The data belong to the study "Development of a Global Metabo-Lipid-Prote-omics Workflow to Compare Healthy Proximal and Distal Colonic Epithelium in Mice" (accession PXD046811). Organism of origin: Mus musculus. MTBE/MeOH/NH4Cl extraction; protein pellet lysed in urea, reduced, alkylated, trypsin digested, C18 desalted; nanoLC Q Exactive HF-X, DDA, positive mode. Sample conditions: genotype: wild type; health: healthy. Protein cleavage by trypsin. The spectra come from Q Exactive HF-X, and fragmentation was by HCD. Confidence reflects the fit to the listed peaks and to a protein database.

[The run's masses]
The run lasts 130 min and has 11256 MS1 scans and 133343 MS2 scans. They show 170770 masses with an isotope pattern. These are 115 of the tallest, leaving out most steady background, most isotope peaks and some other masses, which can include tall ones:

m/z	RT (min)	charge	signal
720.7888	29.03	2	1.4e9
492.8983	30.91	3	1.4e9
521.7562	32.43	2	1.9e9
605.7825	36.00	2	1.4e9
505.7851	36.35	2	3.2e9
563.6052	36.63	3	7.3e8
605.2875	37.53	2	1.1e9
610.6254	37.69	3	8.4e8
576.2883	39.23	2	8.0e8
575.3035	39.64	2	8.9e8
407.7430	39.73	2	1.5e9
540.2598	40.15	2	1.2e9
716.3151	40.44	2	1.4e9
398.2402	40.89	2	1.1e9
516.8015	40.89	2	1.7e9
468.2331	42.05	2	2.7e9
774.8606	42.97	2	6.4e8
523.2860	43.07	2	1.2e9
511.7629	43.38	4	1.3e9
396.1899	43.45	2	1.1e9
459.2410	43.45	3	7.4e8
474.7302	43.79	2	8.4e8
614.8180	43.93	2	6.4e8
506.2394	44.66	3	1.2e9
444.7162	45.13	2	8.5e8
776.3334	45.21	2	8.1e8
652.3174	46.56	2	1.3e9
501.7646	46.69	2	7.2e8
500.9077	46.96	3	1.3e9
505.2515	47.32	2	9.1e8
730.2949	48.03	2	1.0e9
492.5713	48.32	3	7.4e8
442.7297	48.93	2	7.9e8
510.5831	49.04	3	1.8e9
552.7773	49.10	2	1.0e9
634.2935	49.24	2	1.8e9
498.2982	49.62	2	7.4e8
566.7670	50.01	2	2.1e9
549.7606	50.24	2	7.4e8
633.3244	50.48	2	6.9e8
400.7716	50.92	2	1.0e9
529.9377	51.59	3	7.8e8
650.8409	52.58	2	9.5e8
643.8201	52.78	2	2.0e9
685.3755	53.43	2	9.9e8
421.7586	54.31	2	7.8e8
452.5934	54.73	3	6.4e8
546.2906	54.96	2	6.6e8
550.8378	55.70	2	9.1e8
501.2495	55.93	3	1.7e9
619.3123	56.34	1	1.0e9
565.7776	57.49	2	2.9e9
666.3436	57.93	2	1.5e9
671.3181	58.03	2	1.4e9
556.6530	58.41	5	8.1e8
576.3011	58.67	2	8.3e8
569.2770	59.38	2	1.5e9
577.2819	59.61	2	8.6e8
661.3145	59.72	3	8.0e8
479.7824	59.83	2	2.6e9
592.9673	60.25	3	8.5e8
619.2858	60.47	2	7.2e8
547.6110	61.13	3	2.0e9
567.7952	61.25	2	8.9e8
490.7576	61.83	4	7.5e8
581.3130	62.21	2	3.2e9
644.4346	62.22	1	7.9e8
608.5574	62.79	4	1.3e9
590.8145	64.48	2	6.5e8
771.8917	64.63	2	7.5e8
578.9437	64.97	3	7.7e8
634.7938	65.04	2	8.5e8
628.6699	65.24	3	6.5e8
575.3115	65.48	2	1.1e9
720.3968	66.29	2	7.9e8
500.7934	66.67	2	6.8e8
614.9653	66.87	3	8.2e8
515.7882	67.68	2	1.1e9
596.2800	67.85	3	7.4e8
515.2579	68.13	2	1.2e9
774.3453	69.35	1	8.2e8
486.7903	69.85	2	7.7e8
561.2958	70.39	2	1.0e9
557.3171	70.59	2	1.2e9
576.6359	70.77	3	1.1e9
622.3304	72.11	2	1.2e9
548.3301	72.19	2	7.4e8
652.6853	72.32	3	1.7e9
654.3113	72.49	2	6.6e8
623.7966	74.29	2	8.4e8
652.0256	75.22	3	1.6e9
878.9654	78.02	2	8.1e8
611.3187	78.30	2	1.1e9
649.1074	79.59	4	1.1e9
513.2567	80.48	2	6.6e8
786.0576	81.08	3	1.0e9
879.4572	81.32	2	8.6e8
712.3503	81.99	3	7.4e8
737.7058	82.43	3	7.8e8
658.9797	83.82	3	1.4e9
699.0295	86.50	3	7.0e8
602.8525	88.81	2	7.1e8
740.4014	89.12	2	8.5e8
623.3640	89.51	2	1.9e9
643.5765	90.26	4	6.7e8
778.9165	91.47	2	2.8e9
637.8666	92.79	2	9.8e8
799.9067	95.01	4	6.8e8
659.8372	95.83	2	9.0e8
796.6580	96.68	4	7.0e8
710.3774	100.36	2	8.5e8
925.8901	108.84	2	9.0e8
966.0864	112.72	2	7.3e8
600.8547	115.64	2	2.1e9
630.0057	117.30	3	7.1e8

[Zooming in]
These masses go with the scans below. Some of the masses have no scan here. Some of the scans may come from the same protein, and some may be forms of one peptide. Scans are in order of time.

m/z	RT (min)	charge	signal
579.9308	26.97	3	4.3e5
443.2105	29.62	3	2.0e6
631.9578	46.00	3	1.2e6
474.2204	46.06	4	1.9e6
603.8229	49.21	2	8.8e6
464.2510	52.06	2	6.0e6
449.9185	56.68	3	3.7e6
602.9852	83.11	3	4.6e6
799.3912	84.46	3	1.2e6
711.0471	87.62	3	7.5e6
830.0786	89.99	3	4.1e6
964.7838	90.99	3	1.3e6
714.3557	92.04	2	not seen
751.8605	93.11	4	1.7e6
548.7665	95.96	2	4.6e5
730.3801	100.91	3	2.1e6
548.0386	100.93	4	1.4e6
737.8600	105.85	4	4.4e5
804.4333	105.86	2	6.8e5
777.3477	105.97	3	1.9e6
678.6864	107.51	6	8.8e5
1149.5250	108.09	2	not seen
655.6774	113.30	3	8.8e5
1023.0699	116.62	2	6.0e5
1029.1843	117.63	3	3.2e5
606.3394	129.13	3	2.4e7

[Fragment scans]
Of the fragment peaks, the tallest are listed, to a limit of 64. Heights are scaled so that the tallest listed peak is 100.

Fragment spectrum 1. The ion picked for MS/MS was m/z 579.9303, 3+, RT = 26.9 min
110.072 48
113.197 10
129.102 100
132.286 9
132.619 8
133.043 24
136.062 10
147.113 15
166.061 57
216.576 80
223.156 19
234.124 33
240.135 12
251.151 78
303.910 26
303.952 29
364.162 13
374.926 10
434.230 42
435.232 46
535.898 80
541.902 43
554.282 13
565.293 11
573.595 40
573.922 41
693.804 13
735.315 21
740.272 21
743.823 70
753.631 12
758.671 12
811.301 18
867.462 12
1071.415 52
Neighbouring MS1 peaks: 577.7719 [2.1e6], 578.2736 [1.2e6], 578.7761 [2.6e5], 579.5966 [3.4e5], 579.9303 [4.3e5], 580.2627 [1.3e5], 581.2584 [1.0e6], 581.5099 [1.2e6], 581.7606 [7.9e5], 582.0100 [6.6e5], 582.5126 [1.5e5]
Identified fragments:
y1-H2O: 129.102
b2: 251.151
y13^2+: 743.823
y9: 1071.415
H immonium: 110.072
y14^3+: 541.902
p-NH3^3+: 573.922
p-H2O^3+: 573.595
C(cam) immonium: 133.043
y13-NH3^2+: 735.315
y6: 740.272
a2: 223.156
y7: 811.301
y1: 147.113
y3: 364.162
Likeliest peptide: IHTGEKPYAC(cam)SEC(cam)GK selected as M+1 (80%); alternatively IHTGEKPFSC(cam)SEC(cam)GK selected as M+1 (5%)
Different peptides fit this precursor.

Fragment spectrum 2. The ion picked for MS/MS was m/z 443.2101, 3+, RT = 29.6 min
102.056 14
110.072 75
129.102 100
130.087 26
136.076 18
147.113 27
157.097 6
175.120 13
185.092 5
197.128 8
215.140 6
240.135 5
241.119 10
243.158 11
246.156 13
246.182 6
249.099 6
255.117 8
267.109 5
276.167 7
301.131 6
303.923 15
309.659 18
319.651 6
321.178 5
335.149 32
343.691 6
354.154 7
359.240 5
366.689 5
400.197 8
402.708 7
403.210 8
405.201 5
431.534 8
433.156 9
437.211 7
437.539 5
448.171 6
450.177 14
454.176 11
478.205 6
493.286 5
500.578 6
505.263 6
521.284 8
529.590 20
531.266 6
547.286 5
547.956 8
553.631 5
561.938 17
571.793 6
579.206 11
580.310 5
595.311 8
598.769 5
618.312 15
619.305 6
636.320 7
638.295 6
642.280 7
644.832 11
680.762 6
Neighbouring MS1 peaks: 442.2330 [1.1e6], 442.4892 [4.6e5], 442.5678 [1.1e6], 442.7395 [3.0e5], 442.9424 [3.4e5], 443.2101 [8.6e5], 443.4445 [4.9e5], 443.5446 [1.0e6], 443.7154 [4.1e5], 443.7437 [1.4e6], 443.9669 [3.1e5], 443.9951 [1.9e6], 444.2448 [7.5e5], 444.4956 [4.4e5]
Identified fragments:
H immonium: 110.072
y2: 335.149
b5-H2O^2+: 309.659
b5-H2O: 618.312
y3: 450.177
a1: 102.056
y1: 175.120
y3-NH3: 433.156
y9^3+: 400.197
p-H2O^3+: 437.211
b5: 636.320
b2-H2O: 249.099
y8^2+: 531.266
b2: 267.109
b3-H2O: 405.201
p-NH3^3+: 437.539
b6-NH3^2+: 366.689
Likeliest peptide: EHRVNLEDC(cam)R (99%)

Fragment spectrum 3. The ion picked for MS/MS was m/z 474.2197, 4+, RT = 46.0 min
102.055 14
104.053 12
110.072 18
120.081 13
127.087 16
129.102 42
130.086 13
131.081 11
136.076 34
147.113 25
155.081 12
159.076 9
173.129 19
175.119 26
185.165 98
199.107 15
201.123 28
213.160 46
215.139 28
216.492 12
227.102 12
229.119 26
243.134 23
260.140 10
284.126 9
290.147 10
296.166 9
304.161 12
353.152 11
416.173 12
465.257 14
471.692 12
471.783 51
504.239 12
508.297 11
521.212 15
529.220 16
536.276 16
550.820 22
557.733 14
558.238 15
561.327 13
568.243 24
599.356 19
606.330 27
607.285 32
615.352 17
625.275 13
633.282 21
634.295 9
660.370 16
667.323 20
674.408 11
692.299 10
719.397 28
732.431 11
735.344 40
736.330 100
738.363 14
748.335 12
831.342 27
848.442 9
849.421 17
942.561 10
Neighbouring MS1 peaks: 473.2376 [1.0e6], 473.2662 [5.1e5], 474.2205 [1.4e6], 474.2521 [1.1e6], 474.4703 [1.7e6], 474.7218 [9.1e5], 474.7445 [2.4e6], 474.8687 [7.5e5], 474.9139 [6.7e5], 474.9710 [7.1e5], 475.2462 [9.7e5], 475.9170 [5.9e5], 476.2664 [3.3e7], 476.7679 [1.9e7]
Identified fragments:
a2: 185.165
b2: 213.160
y1-H2O: 129.102
y7: 831.342
y1: 147.113
b6: 667.323
H immonium: 110.072
b5: 536.276
y9^2+: 529.220
y4: 558.238
E immonium: 102.055
y10^2+: 557.733
y1-NH3: 130.086
y7^2+: 416.173
M immonium: 104.053
y8-H2O^2+: 471.692
y9^3+: 353.152
int. GPE: 284.126
Likeliest peptide: VLDHAMIGPEGTDNC(cam)HK (99%)

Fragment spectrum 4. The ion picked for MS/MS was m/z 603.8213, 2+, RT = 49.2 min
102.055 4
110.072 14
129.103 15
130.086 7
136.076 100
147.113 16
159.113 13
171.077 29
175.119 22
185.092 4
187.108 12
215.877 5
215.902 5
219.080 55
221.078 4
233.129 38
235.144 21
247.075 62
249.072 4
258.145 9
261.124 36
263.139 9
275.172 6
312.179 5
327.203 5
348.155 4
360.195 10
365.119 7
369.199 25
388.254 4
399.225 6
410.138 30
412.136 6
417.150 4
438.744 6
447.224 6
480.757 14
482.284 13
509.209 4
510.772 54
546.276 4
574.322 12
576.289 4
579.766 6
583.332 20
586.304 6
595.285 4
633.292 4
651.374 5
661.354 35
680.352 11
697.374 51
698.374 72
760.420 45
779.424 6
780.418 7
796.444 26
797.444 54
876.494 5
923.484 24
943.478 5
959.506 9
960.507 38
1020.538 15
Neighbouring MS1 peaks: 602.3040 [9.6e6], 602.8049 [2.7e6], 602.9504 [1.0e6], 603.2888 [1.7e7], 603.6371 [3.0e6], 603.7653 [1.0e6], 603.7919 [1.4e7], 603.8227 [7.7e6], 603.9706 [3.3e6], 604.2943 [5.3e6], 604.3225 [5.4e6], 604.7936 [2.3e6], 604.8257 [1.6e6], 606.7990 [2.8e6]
Identified fragments:
Y immonium: 136.076
y9^2+: 510.772
y7: 760.420
y6: 661.354
y8: 923.484
y1: 147.113
y1-H2O: 129.103
y9: 1020.538
a2: 159.113
y5: 574.322
b2: 187.108
int. PYV: 360.195
y2-NH3: 258.145
y1-NH3: 130.086
b4: 447.224
y2: 275.172
y3: 388.254
int. SPY: 348.155
int. PYVSGE: 633.292
E immonium: 102.055
Likeliest peptide: VSPYVSGEIQK (99%)
Looks chimeric with: DMYVNTIGHR/2 at m/z 603.29, with y1 175.119, b2 247.075, y2 312.179, y3 369.199, b3 410.138, y4 482.284, b4 509.209, y5 583.332, y6 697.374, y7 796.444, y8 959.506

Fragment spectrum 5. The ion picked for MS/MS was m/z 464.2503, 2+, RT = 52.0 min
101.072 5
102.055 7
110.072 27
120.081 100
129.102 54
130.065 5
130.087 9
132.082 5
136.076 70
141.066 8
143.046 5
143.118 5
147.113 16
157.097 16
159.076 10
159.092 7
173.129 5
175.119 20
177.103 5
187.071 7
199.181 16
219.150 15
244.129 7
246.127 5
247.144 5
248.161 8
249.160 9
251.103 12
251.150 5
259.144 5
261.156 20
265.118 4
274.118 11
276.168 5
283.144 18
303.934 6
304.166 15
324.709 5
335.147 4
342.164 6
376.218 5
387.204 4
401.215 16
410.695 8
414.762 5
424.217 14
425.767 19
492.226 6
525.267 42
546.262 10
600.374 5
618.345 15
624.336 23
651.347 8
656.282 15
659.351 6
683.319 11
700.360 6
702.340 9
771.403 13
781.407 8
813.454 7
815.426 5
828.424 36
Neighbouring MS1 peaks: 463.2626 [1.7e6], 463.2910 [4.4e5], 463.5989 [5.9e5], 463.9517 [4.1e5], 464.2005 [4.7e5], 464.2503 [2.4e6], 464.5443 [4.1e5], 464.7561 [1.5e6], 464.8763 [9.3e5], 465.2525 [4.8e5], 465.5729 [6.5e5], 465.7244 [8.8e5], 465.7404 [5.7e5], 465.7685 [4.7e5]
Identified fragments:
F immonium: 120.081
Y immonium: 136.076
a2: 129.102
y4: 525.267
y7: 828.424
y5: 624.336
y2: 261.156
b2: 157.097
y1: 147.113
b3: 304.166
int. FV-CO: 219.150
y3: 424.217
y6: 771.403
y1-NH3: 130.087
y2-NH3: 244.129
int. FV: 247.144
a3: 276.168
int. TY: 265.118
Likeliest peptide: VGFVTYNK (99%)

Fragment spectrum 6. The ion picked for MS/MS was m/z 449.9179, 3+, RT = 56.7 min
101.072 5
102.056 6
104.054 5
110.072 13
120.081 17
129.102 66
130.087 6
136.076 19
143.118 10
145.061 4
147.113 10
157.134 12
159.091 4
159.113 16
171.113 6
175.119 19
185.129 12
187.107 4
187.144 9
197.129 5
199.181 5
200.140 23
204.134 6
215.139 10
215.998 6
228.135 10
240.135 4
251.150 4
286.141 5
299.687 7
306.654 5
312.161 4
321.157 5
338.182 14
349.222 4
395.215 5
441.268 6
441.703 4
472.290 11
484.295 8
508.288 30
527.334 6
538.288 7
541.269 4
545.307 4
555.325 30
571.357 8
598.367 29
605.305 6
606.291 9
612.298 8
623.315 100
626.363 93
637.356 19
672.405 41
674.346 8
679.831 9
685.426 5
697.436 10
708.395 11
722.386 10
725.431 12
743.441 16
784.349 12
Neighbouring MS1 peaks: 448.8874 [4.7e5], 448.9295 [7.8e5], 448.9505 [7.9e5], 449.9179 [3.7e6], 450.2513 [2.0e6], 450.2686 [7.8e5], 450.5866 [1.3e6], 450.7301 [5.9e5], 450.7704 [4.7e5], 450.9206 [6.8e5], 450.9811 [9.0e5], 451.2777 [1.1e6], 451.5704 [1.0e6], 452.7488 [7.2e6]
Identified fragments:
y5: 623.315
b6: 626.363
y4: 508.288
b5: 555.325
a6: 598.367
y1: 175.119
Y immonium: 136.076
y2: 338.182
b7: 725.431
y6: 722.386
int. VA-CO: 143.118
a7: 697.436
y5-NH3: 606.291
int. VA: 171.113
a5: 527.334
y2-NH3: 321.157
int. DVA: 286.141
y5^2+: 312.161
Likeliest peptide: LRDVAAVN(deam)GLYR (99%)

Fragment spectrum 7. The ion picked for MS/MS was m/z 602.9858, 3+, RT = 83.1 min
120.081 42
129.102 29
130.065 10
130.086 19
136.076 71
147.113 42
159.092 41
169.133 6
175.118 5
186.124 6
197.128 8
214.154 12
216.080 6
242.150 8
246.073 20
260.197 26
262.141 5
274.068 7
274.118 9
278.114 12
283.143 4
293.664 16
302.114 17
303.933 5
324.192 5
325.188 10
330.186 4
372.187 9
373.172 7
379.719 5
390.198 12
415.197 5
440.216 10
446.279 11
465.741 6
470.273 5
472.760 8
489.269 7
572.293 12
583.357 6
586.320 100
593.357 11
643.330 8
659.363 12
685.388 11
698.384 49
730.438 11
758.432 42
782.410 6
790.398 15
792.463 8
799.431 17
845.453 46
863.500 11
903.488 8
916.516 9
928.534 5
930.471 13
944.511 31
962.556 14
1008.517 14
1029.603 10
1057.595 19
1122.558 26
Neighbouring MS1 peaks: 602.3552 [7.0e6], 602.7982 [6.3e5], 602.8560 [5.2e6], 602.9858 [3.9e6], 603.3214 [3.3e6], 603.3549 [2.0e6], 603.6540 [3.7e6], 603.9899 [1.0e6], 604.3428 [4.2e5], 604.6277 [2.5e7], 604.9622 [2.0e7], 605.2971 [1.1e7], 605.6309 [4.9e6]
Identified fragments:
y5: 586.320
Y immonium: 136.076
b6: 698.384
b7: 845.453
y1: 147.113
F immonium: 120.081
y1-H2O: 129.102
b9: 1122.558
y1-NH3: 130.086
y7: 799.431
y5^2+: 293.664
b8: 1008.517
y3: 390.198
int. YN: 278.114
y6: 685.388
int. PVQ: 325.188
int. PVQD: 440.216
y3-H2O: 372.187
int. VP: 197.128
y3-NH3: 373.172
y4: 489.269
b5: 583.357
y7-NH3: 782.410
int. VP-CO: 169.133
y2: 262.141
b4: 470.273
Likeliest peptide: VRDVLDFYNVPVQDK (99%)

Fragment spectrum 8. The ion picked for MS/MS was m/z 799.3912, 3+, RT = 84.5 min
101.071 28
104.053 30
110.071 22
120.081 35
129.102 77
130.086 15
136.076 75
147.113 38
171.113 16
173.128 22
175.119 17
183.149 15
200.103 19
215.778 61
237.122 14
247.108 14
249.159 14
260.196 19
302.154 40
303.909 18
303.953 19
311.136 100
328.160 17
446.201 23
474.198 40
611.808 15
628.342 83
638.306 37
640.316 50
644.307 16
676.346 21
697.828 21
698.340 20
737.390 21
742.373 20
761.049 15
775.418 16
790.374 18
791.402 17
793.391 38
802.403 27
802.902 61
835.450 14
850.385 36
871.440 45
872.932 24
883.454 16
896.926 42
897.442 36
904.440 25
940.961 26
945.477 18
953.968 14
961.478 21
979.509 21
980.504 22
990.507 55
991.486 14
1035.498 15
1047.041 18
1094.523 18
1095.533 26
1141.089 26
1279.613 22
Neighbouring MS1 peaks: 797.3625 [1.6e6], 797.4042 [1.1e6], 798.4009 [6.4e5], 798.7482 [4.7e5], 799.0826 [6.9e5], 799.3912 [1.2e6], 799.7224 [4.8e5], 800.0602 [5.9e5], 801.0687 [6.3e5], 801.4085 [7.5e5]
Identified fragments:
b3-NH3: 311.136
Y immonium: 136.076
y13^2+: 802.902
y10^2+: 640.316
y15^2+: 896.926
int. LGM: 302.154
b4-NH3: 474.198
p-H2O^3+: 793.391
y4: 638.306
y6: 850.385
F immonium: 120.081
M immonium: 104.053
a1: 101.071
H immonium: 110.071
y10: 1279.613
y11^2+: 697.828
b2: 200.103
b3: 328.160
b6-NH3: 644.307
y9^2+: 611.808
Likeliest peptide: QAQYLGMPIN(deam)GPFKPDHYRY (90%)

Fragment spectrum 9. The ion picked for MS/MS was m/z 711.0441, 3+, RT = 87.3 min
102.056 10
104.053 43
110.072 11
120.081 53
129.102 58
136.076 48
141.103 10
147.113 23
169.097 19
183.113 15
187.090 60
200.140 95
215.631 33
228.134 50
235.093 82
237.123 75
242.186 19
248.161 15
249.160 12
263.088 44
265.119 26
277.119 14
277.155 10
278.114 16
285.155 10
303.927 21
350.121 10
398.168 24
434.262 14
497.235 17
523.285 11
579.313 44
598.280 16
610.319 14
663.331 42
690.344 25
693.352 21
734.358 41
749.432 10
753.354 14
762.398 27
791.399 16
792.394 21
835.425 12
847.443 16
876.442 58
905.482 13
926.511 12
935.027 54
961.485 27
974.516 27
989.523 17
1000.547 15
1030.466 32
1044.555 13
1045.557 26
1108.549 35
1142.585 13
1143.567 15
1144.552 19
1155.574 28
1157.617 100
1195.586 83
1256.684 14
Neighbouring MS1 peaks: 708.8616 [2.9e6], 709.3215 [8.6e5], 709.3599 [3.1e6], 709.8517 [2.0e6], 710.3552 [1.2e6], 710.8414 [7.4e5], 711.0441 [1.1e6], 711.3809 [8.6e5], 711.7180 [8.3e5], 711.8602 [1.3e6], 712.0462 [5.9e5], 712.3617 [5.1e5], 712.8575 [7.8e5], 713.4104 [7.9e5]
Identified fragments:
y11: 1157.617
a2: 235.093
y8: 876.442
y1-H2O: 129.102
y18^2+: 935.027
b2: 263.088
y11^2+: 579.313
M immonium: 104.053
y6: 663.331
b9: 974.516
y7: 762.398
y1: 147.113
y9: 989.523
y19^2+: 1000.547
y2: 248.161
y4: 434.262
y12: 1256.684
y18-NH3^2+: 926.511
int. NGI: 285.155
b3: 350.121
y14^2+: 749.432
Likeliest peptide: MMSNGILKVPAINVNDSVTK (99%)
Looks chimeric with: NLSFNITEDELK/2 at m/z 711.86, with b2 228.134, y6 734.358, y7 847.443, y8 961.485, y9 1108.549, y10 1195.586

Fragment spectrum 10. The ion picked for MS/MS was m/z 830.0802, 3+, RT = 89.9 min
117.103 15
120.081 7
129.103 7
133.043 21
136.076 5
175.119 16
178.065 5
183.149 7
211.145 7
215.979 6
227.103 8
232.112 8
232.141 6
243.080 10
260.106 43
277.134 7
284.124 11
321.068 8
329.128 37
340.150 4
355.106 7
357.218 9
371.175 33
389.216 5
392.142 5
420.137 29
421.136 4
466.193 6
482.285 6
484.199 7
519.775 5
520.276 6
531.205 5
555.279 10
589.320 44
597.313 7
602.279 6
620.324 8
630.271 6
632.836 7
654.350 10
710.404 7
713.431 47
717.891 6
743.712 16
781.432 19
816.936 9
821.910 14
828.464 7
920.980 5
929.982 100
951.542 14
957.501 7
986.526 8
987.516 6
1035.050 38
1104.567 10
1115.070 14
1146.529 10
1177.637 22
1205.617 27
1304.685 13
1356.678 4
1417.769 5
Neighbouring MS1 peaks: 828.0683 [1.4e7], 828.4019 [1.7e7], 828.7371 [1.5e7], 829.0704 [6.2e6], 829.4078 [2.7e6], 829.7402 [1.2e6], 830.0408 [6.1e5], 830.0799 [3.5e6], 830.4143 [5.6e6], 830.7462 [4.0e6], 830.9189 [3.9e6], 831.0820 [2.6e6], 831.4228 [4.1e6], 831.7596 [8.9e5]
Identified fragments:
y17^2+: 929.982
y6: 713.431
b2: 260.106
y19^2+: 1035.050
int. C(cam)PL: 371.175
b3: 420.137
y10: 1205.617
C(cam) immonium: 133.043
y20^3+: 743.712
y1: 175.119
y20^2+: 1115.070
y11: 1304.685
int. PEG: 284.124
int. PEGSAL: 555.279
y9: 1104.567
y15^2+: 816.936
y6^2+: 357.218
y18^2+: 986.526
int. PE: 227.103
int. C(cam)C(cam): 321.068
a2: 232.112
int. PL-CO: 183.149
F immonium: 120.081
y8: 957.501
y7: 828.464
int. PL: 211.145
b5: 630.271
a5: 602.279
y17-H2O^2+: 920.980
y12: 1417.769
int. C(cam)C(cam)PL: 531.205
a3: 392.142
y3: 389.216
Likeliest peptide: VC(cam)C(cam)PLPEGSALVTFEDPKVVDR (99%)

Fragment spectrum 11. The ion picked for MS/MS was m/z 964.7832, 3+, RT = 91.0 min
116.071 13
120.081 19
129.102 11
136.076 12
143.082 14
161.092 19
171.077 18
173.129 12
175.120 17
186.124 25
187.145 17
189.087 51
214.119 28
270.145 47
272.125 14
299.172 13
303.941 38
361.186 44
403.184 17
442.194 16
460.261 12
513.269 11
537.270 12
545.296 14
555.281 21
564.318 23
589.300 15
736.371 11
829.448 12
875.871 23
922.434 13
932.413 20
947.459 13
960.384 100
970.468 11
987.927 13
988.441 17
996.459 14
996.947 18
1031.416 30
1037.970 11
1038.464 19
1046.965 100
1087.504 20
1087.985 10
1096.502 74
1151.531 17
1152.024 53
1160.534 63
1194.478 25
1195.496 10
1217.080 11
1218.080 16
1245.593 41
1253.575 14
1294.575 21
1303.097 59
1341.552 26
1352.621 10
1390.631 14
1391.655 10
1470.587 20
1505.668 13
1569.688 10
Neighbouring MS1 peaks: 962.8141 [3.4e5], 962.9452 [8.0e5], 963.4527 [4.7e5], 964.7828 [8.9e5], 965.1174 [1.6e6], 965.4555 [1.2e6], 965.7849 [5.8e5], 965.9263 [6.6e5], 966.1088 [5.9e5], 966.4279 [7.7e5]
Identified fragments:
y17^2+: 1046.965
y18^2+: 1096.502
y19^2+: 1160.534
y22^2+: 1303.097
y19-NH3^2+: 1152.024
b2: 189.087
b3-H2O: 270.145
y21^2+: 1245.593
y4: 564.318
y14^2+: 875.871
y22-NH3^2+: 1294.575
b6-H2O: 555.281
y18-H2O^2+: 1087.504
y15^2+: 932.413
F immonium: 120.081
y17-NH3^2+: 1038.464
a2: 161.092
b2-H2O: 171.077
y1: 175.120
y19-H2O^2+: 1151.531
b4: 403.184
b5-H2O: 442.194
y10: 1253.575
y16^2+: 996.459
y11: 1390.631
int. VDG: 272.125
y7: 922.434
y16-NH3^2+: 987.927
int. GLQ: 299.172
y12: 1505.668
y20^2+: 1217.080
y17-H2O^2+: 1037.970
y18-NH3^2+: 1087.985
y23^2+: 1352.621
Likeliest peptide: STVDGLQVTQLNMDHTTENEDELFR (99%)

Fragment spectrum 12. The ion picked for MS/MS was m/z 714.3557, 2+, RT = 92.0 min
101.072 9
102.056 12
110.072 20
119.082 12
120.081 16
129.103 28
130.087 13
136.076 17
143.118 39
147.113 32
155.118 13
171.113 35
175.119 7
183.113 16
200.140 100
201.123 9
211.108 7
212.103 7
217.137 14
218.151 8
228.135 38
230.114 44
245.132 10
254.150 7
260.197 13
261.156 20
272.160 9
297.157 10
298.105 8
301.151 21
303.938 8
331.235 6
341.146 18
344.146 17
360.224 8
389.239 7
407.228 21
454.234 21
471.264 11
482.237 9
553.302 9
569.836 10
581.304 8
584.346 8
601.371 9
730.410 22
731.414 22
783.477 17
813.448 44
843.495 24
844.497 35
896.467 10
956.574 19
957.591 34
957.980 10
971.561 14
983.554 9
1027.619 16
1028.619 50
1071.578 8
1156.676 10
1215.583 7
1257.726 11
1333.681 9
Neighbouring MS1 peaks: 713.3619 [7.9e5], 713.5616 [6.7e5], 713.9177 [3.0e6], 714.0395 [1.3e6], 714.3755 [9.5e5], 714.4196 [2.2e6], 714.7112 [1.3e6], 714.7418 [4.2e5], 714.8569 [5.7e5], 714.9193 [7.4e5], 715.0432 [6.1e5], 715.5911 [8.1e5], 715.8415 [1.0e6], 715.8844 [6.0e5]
Identified fragments:
y2-H2O: 200.140
y1: 147.113
y1-H2O: 129.103
F immonium: 120.081
y1-NH3: 130.087
a1: 102.056
y2-NH3: 201.123
y9: 983.554
b3-H2O: 298.105
y2: 218.151
y3: 331.235
Likeliest peptide: EGEEGSTFFILAK (90%)
Looks chimeric with: AVTQALLNNLEIK/2 at m/z 713.92, with b2 171.113, y2 260.197, b3 272.160, y3 389.239, y6 730.410, y7 843.495, y8 956.574, y9 1027.619

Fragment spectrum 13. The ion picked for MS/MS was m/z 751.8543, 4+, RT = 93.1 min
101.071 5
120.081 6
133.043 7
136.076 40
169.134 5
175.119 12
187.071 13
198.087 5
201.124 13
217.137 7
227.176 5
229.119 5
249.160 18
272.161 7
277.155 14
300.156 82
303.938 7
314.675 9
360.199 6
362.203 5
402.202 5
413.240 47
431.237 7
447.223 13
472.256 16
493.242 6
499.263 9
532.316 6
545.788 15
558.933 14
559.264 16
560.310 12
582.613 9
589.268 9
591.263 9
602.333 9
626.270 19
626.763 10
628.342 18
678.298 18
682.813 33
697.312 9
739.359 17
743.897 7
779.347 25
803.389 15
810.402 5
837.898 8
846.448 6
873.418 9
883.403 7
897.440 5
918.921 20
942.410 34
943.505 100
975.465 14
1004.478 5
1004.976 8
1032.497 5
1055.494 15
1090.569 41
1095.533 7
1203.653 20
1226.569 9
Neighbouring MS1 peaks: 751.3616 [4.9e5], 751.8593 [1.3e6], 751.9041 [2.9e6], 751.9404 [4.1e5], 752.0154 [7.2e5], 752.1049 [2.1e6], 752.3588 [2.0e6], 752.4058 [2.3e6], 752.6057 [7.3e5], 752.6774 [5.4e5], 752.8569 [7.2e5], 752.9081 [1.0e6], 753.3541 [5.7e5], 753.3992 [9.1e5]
Identified fragments:
Y immonium: 136.076
y8: 942.410
b12^2+: 682.813
y7: 779.347
b16^2+: 918.921
b11^2+: 626.270
y6: 678.298
b13^2+: 739.359
b14^2+: 803.389
y9: 1055.494
b17^2+: 975.465
y1: 175.119
y5: 591.263
b15^3+: 589.268
int. DRLN: 499.263
y4: 431.237
C(cam) immonium: 133.043
b15^2+: 883.403
y3: 360.199
b13^3+: 493.242
Q immonium: 101.071
Likeliest peptide: HDDRLNEENGALLQC(cam)ALLYTSC(cam)AGQR (99%)

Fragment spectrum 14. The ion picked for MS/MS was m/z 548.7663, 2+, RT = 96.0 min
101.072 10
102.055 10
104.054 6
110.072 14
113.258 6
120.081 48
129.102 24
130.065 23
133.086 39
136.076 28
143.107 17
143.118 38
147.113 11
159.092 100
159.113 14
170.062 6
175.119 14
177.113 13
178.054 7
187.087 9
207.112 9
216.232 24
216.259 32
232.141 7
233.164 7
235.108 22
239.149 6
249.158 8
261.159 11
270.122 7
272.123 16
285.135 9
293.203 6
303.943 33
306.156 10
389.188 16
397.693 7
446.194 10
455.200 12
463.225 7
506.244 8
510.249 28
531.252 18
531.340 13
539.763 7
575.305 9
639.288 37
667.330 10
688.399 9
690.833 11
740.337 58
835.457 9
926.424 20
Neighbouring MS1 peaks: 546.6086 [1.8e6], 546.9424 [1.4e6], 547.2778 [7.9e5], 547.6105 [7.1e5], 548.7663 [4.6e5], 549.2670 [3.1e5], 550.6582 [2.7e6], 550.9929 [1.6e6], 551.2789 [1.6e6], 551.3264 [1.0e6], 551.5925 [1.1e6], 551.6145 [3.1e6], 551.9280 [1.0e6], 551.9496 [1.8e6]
Identified fragments:
W immonium: 159.092
y6: 740.337
F immonium: 120.081
a2: 143.118
y5: 639.288
y4: 510.249
y7: 926.424
y1: 175.119
y7-NH3^2+: 455.200
E immonium: 102.055
p-H2O^2+: 539.763
y2: 232.141
M immonium: 104.054
Likeliest peptide: GLWTEFMGR (99%)

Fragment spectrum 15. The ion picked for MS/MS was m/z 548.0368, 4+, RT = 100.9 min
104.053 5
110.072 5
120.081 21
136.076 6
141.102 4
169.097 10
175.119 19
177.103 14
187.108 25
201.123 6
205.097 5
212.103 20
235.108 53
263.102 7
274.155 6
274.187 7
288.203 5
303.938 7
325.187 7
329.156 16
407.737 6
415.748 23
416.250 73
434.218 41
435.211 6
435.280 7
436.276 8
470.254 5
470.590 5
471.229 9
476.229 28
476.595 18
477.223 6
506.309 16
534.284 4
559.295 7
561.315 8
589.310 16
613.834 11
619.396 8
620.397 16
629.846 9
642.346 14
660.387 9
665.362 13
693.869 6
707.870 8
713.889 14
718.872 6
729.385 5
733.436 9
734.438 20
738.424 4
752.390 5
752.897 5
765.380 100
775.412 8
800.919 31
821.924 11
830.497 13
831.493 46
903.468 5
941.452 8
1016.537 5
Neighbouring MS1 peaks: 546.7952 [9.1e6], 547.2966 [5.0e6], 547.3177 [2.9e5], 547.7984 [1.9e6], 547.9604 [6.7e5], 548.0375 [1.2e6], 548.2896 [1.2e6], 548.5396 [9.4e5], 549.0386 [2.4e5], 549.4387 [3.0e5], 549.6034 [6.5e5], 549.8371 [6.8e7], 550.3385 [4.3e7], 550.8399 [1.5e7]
Identified fragments:
b14^2+: 765.380
y3: 434.218
y14^2+: 800.919
b4: 476.229
F immonium: 120.081
y1: 175.119
b5: 589.310
b3: 329.156
b12^2+: 642.346
b15^2+: 821.924
b11^2+: 613.834
y5: 660.387
b13^2+: 707.870
y6: 775.412
a5: 561.315
y2: 274.187
y4^2+: 274.155
M immonium: 104.053
y13^2+ isotope: 752.897
y13^2+: 752.390
y14^3+: 534.284
Likeliest peptide: RGDFIPGLRVDGMDILC(cam)VR (99%)

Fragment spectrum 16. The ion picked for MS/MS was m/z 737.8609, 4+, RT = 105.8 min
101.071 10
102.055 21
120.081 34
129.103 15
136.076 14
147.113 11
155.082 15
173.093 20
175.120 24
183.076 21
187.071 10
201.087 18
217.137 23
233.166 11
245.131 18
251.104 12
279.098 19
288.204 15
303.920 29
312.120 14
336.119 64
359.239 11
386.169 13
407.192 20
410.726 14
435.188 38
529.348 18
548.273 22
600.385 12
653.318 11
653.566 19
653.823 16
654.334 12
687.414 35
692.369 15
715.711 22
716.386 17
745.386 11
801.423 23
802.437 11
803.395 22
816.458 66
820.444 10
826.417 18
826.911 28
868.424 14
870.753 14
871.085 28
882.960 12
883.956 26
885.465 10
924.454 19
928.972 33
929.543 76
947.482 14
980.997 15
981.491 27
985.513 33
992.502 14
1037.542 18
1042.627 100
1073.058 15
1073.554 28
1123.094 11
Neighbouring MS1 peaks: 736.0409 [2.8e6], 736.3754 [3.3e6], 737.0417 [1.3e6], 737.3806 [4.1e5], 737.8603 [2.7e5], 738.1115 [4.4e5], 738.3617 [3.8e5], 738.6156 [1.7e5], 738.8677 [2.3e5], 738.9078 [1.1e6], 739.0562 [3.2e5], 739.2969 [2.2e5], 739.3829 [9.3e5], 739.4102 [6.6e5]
Identified fragments:
F immonium: 120.081
y19^2+ isotope: 1073.554
y17^2+ isotope: 981.491
y1: 175.120
y22^3+: 801.423
y14^2+: 803.395
y19^3+: 715.711
b2-H2O: 183.076
a1: 102.055
a2: 173.093
y16^2+: 924.454
y18^2+: 1037.542
b2: 201.087
y19^2+: 1073.058
y17^2+: 980.997
b3-H2O: 312.120
y7^2+: 410.726
y9: 992.502
y17^3+: 654.334
y7: 820.444
Q immonium: 101.071
Likeliest peptide: EAEGC(cam)GTVALLLEHSFELGDGANFQKR (90%)

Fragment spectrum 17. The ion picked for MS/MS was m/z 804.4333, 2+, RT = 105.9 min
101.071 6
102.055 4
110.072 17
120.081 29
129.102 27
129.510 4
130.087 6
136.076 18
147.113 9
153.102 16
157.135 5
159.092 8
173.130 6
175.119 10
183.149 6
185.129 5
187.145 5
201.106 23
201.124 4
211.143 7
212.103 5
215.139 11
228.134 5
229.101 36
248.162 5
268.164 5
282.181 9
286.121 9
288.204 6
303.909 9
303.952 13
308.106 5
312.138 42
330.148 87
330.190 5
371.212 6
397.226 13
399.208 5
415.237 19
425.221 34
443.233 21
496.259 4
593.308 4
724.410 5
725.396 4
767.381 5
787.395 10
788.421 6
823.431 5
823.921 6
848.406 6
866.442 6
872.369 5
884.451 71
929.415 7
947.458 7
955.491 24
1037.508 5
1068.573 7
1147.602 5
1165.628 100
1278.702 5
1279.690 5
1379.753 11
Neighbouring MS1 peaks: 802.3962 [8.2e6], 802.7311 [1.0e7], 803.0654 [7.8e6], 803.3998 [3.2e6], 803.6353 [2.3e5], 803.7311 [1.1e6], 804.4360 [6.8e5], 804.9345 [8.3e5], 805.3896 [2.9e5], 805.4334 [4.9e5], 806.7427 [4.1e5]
Identified fragments:
y11: 1165.628
b3: 330.148
y8: 884.451
b3-H2O: 312.138
b2: 229.101
b4-H2O: 425.221
F immonium: 120.081
y1-H2O: 129.102
y9: 955.491
a2: 201.106
b4: 443.233
a4: 415.237
int. TL: 215.139
y13: 1379.753
y7: 787.395
y1: 147.113
int. PLA: 282.181
int. LP: 211.143
y10: 1068.573
y1-NH3: 130.087
y8-H2O: 866.442
int. LP-CO: 183.149
int. TL-CO: 187.145
b7: 724.410
y12: 1278.702
y2: 248.162
int. LA-CO: 157.135
y11-H2O: 1147.602
int. LA: 185.129
Likeliest peptide: PMTLPLAPGTSFFTK (99%)

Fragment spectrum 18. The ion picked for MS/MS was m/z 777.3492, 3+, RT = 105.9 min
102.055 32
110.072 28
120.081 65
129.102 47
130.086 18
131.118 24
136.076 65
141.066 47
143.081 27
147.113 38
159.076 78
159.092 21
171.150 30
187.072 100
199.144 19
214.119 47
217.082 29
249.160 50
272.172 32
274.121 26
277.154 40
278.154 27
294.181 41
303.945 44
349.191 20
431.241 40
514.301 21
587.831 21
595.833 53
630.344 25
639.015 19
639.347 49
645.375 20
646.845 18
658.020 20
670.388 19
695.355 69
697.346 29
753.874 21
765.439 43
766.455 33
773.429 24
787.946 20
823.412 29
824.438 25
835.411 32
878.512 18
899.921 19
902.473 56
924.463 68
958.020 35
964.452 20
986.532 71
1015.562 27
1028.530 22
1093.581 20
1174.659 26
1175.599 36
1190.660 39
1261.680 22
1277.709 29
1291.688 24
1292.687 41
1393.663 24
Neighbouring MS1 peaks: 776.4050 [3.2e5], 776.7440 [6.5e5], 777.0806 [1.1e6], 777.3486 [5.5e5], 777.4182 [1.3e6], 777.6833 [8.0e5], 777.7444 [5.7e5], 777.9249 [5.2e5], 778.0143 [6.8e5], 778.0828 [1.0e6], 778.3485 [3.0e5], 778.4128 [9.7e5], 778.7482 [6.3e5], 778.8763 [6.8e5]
Identified fragments:
b2: 187.072
a2: 159.076
F immonium: 120.081
Y immonium: 136.076
y7: 902.473
y1-H2O: 129.102
y2: 294.181
y3: 431.241
y2-NH3: 277.154
y1: 147.113
y9: 1175.599
E immonium: 102.055
y12^2+: 835.411
H immonium: 110.072
y8: 1015.562
y10: 1393.663
y6: 773.429
y11^2+: 753.874
W immonium: 159.092
y5: 645.375
y14^2+: 964.452
y13^2+: 899.921
y1-NH3: 130.086
Likeliest peptide: GETDEEYLW(diox)C(cam)IEQTLHFK (90%)

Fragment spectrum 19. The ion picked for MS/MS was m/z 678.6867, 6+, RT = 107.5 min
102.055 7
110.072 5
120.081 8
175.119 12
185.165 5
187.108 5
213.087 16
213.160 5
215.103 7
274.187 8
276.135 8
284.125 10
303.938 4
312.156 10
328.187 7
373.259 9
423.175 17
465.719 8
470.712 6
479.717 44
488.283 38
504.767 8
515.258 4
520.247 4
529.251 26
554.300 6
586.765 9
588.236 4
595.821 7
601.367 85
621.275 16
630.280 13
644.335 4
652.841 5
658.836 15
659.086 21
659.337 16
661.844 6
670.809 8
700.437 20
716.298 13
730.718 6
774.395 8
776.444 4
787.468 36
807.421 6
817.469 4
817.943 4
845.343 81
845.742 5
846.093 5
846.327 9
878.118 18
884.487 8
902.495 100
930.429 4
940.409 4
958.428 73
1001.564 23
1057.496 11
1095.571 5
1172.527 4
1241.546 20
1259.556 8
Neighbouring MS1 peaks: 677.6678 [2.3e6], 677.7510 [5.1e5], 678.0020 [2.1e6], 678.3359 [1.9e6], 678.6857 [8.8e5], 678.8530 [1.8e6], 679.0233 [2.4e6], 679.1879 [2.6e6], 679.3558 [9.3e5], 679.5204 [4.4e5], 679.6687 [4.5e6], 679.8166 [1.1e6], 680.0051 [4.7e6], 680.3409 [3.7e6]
Identified fragments:
y22^3+: 878.118
y1: 175.119
b9^2+: 504.767
F immonium: 120.081
b2: 276.135
y19^3+: 774.395
E immonium: 102.055
b11-H2O^2+: 595.821
y20^3+: 807.421
y18^3+: 730.718
b12^2+: 661.844
b10^2+: 554.300
y18^2+: 1095.571
H immonium: 110.072
b12-H2O^2+: 652.841
y6: 776.444
Likeliest peptide: FQQAPHSVLVTNIPDVMDAQELHDILEIHFQKPTR (90%)

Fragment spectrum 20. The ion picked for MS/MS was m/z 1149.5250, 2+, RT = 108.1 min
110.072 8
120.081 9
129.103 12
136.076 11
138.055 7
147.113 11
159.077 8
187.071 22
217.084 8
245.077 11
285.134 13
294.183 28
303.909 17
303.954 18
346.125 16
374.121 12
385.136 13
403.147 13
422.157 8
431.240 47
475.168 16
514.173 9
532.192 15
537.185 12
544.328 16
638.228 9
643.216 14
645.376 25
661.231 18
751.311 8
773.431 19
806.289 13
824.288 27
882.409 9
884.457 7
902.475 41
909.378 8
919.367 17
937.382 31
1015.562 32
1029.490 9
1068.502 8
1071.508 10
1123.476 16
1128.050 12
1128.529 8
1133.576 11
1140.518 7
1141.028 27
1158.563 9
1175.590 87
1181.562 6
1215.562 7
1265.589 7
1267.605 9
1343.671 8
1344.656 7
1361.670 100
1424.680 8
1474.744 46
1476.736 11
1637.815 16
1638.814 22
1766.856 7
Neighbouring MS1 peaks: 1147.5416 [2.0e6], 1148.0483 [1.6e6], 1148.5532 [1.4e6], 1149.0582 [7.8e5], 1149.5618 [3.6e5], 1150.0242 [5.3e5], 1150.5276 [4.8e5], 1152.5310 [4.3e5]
Compared with scan 18, the neutral mass is about 31.99 Da lighter. Recurring here: that scan's y1, y2, y3, y5, y6, y7, y8 and y9. Moved by the same mass: scan 18's y10 to 1361.670.
Identified fragments:
y10: 1361.670
y9: 1175.590
y3: 431.240
y11: 1474.744
y7: 902.475
y8: 1015.562
b8: 937.382
y2: 294.183
b7: 824.288
p-NH3^2+: 1141.028
y5: 645.376
y12 isotope: 1638.814
b2: 187.071
y6: 773.431
b6: 661.231
b8-H2O: 919.367
int. ETDE: 475.168
int. ETD: 346.125
b9: 1123.476
y12: 1637.815
y4: 544.328
b5: 532.192
b6-H2O: 643.216
b4-H2O: 385.136
b4: 403.147
int. HF: 285.134
b7-H2O: 806.289
int. DEEY: 537.185
int. DEE: 374.121
y1-H2O: 129.103
y1: 147.113
int. DE: 245.077
Y immonium: 136.076
b5-H2O: 514.173
F immonium: 120.081
y9-NH3: 1158.563
int. TD: 217.084
int. EEY: 422.157
a2: 159.077
H immonium: 110.072
y10-H2O: 1343.671
y10-NH3: 1344.656
p-H2O^2+: 1140.518
y13: 1766.856
y7-H2O: 884.457
Likeliest peptide: GETDEEYLWC(cam)IEQTLHFK (99%)

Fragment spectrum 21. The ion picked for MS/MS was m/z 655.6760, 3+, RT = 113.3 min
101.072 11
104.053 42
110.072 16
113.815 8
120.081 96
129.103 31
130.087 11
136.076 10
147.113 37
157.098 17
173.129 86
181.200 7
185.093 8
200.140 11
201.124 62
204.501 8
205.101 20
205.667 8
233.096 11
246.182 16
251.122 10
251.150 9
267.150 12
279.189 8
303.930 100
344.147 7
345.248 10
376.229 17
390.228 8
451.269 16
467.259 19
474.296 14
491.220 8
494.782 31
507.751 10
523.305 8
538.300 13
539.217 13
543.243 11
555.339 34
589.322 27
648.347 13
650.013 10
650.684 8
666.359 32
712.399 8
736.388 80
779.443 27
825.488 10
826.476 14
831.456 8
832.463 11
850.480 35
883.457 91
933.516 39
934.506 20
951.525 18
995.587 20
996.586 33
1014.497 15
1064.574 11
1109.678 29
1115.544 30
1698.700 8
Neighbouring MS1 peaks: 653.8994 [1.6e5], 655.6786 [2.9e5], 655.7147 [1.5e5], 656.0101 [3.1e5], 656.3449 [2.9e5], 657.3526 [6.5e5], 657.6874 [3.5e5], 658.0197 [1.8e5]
Identified fragments:
F immonium: 120.081
y7: 883.457
y3^2+: 173.129
y6: 736.388
b2: 201.124
M immonium: 104.053
b9-H2O: 933.516
y1: 147.113
b8: 850.480
b6: 666.359
y1-H2O: 129.103
y9: 1115.544
y5: 589.322
b7: 779.443
b9-NH3: 934.506
int. TM-CO: 205.101
b9-H2O^2+: 467.259
b9: 951.525
H immonium: 110.072
y2: 246.182
b4: 451.269
y8: 1014.497
y4: 474.296
b6-H2O: 648.347
b5: 538.300
int. FFDE: 539.217
int. TM: 233.096
Q immonium: 101.072
y1-NH3: 130.087
b8-H2O: 832.463
y3: 345.248
y8^2+: 507.751
int. LH: 251.150
b7^2+: 390.228
int. DEV: 344.147
Likeliest peptide: SLLHSQLATMFFDEVVK (99%)

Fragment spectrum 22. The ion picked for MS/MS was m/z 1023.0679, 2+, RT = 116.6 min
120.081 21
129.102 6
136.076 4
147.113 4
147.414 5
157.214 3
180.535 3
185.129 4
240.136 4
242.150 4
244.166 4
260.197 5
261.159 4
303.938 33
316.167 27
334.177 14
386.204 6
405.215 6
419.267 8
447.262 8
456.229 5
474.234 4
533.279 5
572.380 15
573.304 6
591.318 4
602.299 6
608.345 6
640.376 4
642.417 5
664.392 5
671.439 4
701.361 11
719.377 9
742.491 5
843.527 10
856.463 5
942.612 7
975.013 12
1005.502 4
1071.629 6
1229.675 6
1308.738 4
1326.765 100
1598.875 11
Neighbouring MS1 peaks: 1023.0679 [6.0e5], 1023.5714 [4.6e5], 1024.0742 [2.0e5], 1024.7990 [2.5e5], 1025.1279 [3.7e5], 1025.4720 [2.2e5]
Identified fragments:
y13: 1326.765
b3-H2O: 316.167
F immonium: 120.081
y5: 572.380
b3: 334.177
b7-H2O: 701.361
y16: 1598.875
y8: 843.527
b7: 719.377
b4: 447.262
a4: 419.267
y9: 942.612
y10: 1071.629
int. SFLG: 405.215
int. LGSQ: 386.204
y1-H2O: 129.102
b6-H2O: 573.304
y7: 742.491
y2: 260.197
int. QL: 242.150
y1: 147.113
y6: 671.439
y13-H2O: 1308.738
b6: 591.318
int. FL: 261.159
Likeliest peptide: VSFLGSQPSAEVTAVAQLLK (99%)

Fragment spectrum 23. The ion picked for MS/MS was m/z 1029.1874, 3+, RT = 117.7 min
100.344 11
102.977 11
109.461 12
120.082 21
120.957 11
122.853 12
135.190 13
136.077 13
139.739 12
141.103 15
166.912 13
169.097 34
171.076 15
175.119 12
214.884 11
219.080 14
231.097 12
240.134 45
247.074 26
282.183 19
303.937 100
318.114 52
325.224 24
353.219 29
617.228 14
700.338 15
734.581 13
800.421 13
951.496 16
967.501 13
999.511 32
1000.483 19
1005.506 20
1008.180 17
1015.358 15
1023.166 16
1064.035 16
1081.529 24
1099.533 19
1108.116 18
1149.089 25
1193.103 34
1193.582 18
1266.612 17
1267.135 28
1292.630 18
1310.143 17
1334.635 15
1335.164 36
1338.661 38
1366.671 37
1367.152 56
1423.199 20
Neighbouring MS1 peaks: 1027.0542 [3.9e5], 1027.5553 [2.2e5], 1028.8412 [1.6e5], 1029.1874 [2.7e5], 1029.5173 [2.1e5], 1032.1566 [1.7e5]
Identified fragments:
b3: 240.134
y24^2+: 1366.671
b2: 169.097
y16^2+: 999.511
b4: 353.219
y19^2+: 1149.089
a4: 325.224
F immonium: 120.082
int. PAL: 282.183
y17^2+: 1064.035
a2: 141.103
y1: 175.119
Likeliest peptide: APALGGSFSGLEPMGLLWAM(ox)EPERPLWR selected as M+1 (40%); alternatively APALGGSFSGLEPMGLLWAMEP(ox)ERPLWR selected as M+1 (15%); alternatively APALGGSFSGLEPMGLLWAMEPERP(ox)LWR selected as M+1 (15%); alternatively APALGGSFSGLEPM(ox)GLLWAMEPERPLWR selected as M+1 (10%)
Same sequence; the site is what is uncertain.

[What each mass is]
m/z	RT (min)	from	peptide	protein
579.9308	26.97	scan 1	IHTGEKPYAC(cam)SEC(cam)GK selected as M+1 (uncertain)	Znf787, if the peptide is right
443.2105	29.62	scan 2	EHRVNLEDC(cam)R	Ifi35
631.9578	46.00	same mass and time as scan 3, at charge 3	VLDHAMIGPEGTDNC(cam)HK	Ctnnbl1
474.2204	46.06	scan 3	VLDHAMIGPEGTDNC(cam)HK	Ctnnbl1
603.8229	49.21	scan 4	VSPYVSGEIQK	Ifi35
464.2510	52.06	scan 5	VGFVTYNK	Sec24c
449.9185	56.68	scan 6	LRDVAAVN(deam)GLYR	Emc10
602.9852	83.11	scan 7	VRDVLDFYNVPVQDK	Mrpl50
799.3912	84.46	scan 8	QAQYLGMPIN(deam)GPFKPDHYRY	Ahcy
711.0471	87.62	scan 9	MMSNGILKVPAINVNDSVTK	Ahcy
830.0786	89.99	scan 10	VC(cam)C(cam)PLPEGSALVTFEDPKVVDR	Ifi35
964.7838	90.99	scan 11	STVDGLQVTQLNMDHTTENEDELFR	Tab1
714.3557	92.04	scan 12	EGEEGSTFFILAK	Prkg2
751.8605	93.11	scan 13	HDDRLNEENGALLQC(cam)ALLYTSC(cam)AGQR	Sec24c
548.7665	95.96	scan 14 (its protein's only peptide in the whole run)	GLWTEFMGR	Phospho2 (rests on one peptide)
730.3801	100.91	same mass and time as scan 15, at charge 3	RGDFIPGLRVDGMDILC(cam)VR	Pdha1
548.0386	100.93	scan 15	RGDFIPGLRVDGMDILC(cam)VR	Pdha1
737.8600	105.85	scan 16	EAEGC(cam)GTVALLLEHSFELGDGANFQKR	Emc10
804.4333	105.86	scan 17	PMTLPLAPGTSFFTK	Sh2b1
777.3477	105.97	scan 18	GETDEEYLW(diox)C(cam)IEQTLHFK	Ahcy
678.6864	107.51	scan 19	FQQAPHSVLVTNIPDVMDAQELHDILEIHFQKPTR	Ifi35
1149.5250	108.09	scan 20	GETDEEYLWC(cam)IEQTLHFK	Ahcy
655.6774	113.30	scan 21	SLLHSQLATMFFDEVVK	a variant or close relative of Coq10b
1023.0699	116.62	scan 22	VSFLGSQPSAEVTAVAQLLK	Commd5
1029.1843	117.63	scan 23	APALGGSFSGLEPMGLLWAM(ox)EPERPLWR selected as M+1 (site uncertain)	Acot2
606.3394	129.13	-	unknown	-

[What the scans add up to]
- Scans 2, 4, 10 and 19: 4 peptides of Interferon-induced 35 kDa protein homolog (Ifi35, Q9D8C4). These scans cover residues 72-93, 99-108, 211-221 and 226-260 of its 286 residues.
- Scans 5 and 13: 2 peptides of SEC24 homolog C, COPII coat complex component (Sec24c, G3X972). These scans cover residues 549-556 and 797-822 of its 1096 residues.
- Scans 6 and 16: 2 peptides of ER membrane protein complex subunit 10 (Emc10, Q3TAS6). These scans cover residues 45-71 and 98-109 of its 258 residues.
- Scans 8, 9, 18 and 20: 3 peptides of Adenosylhomocysteinase (Ahcy, P50247). These scans cover residues 104-121, 167-186 and 413-432 of its 432 residues.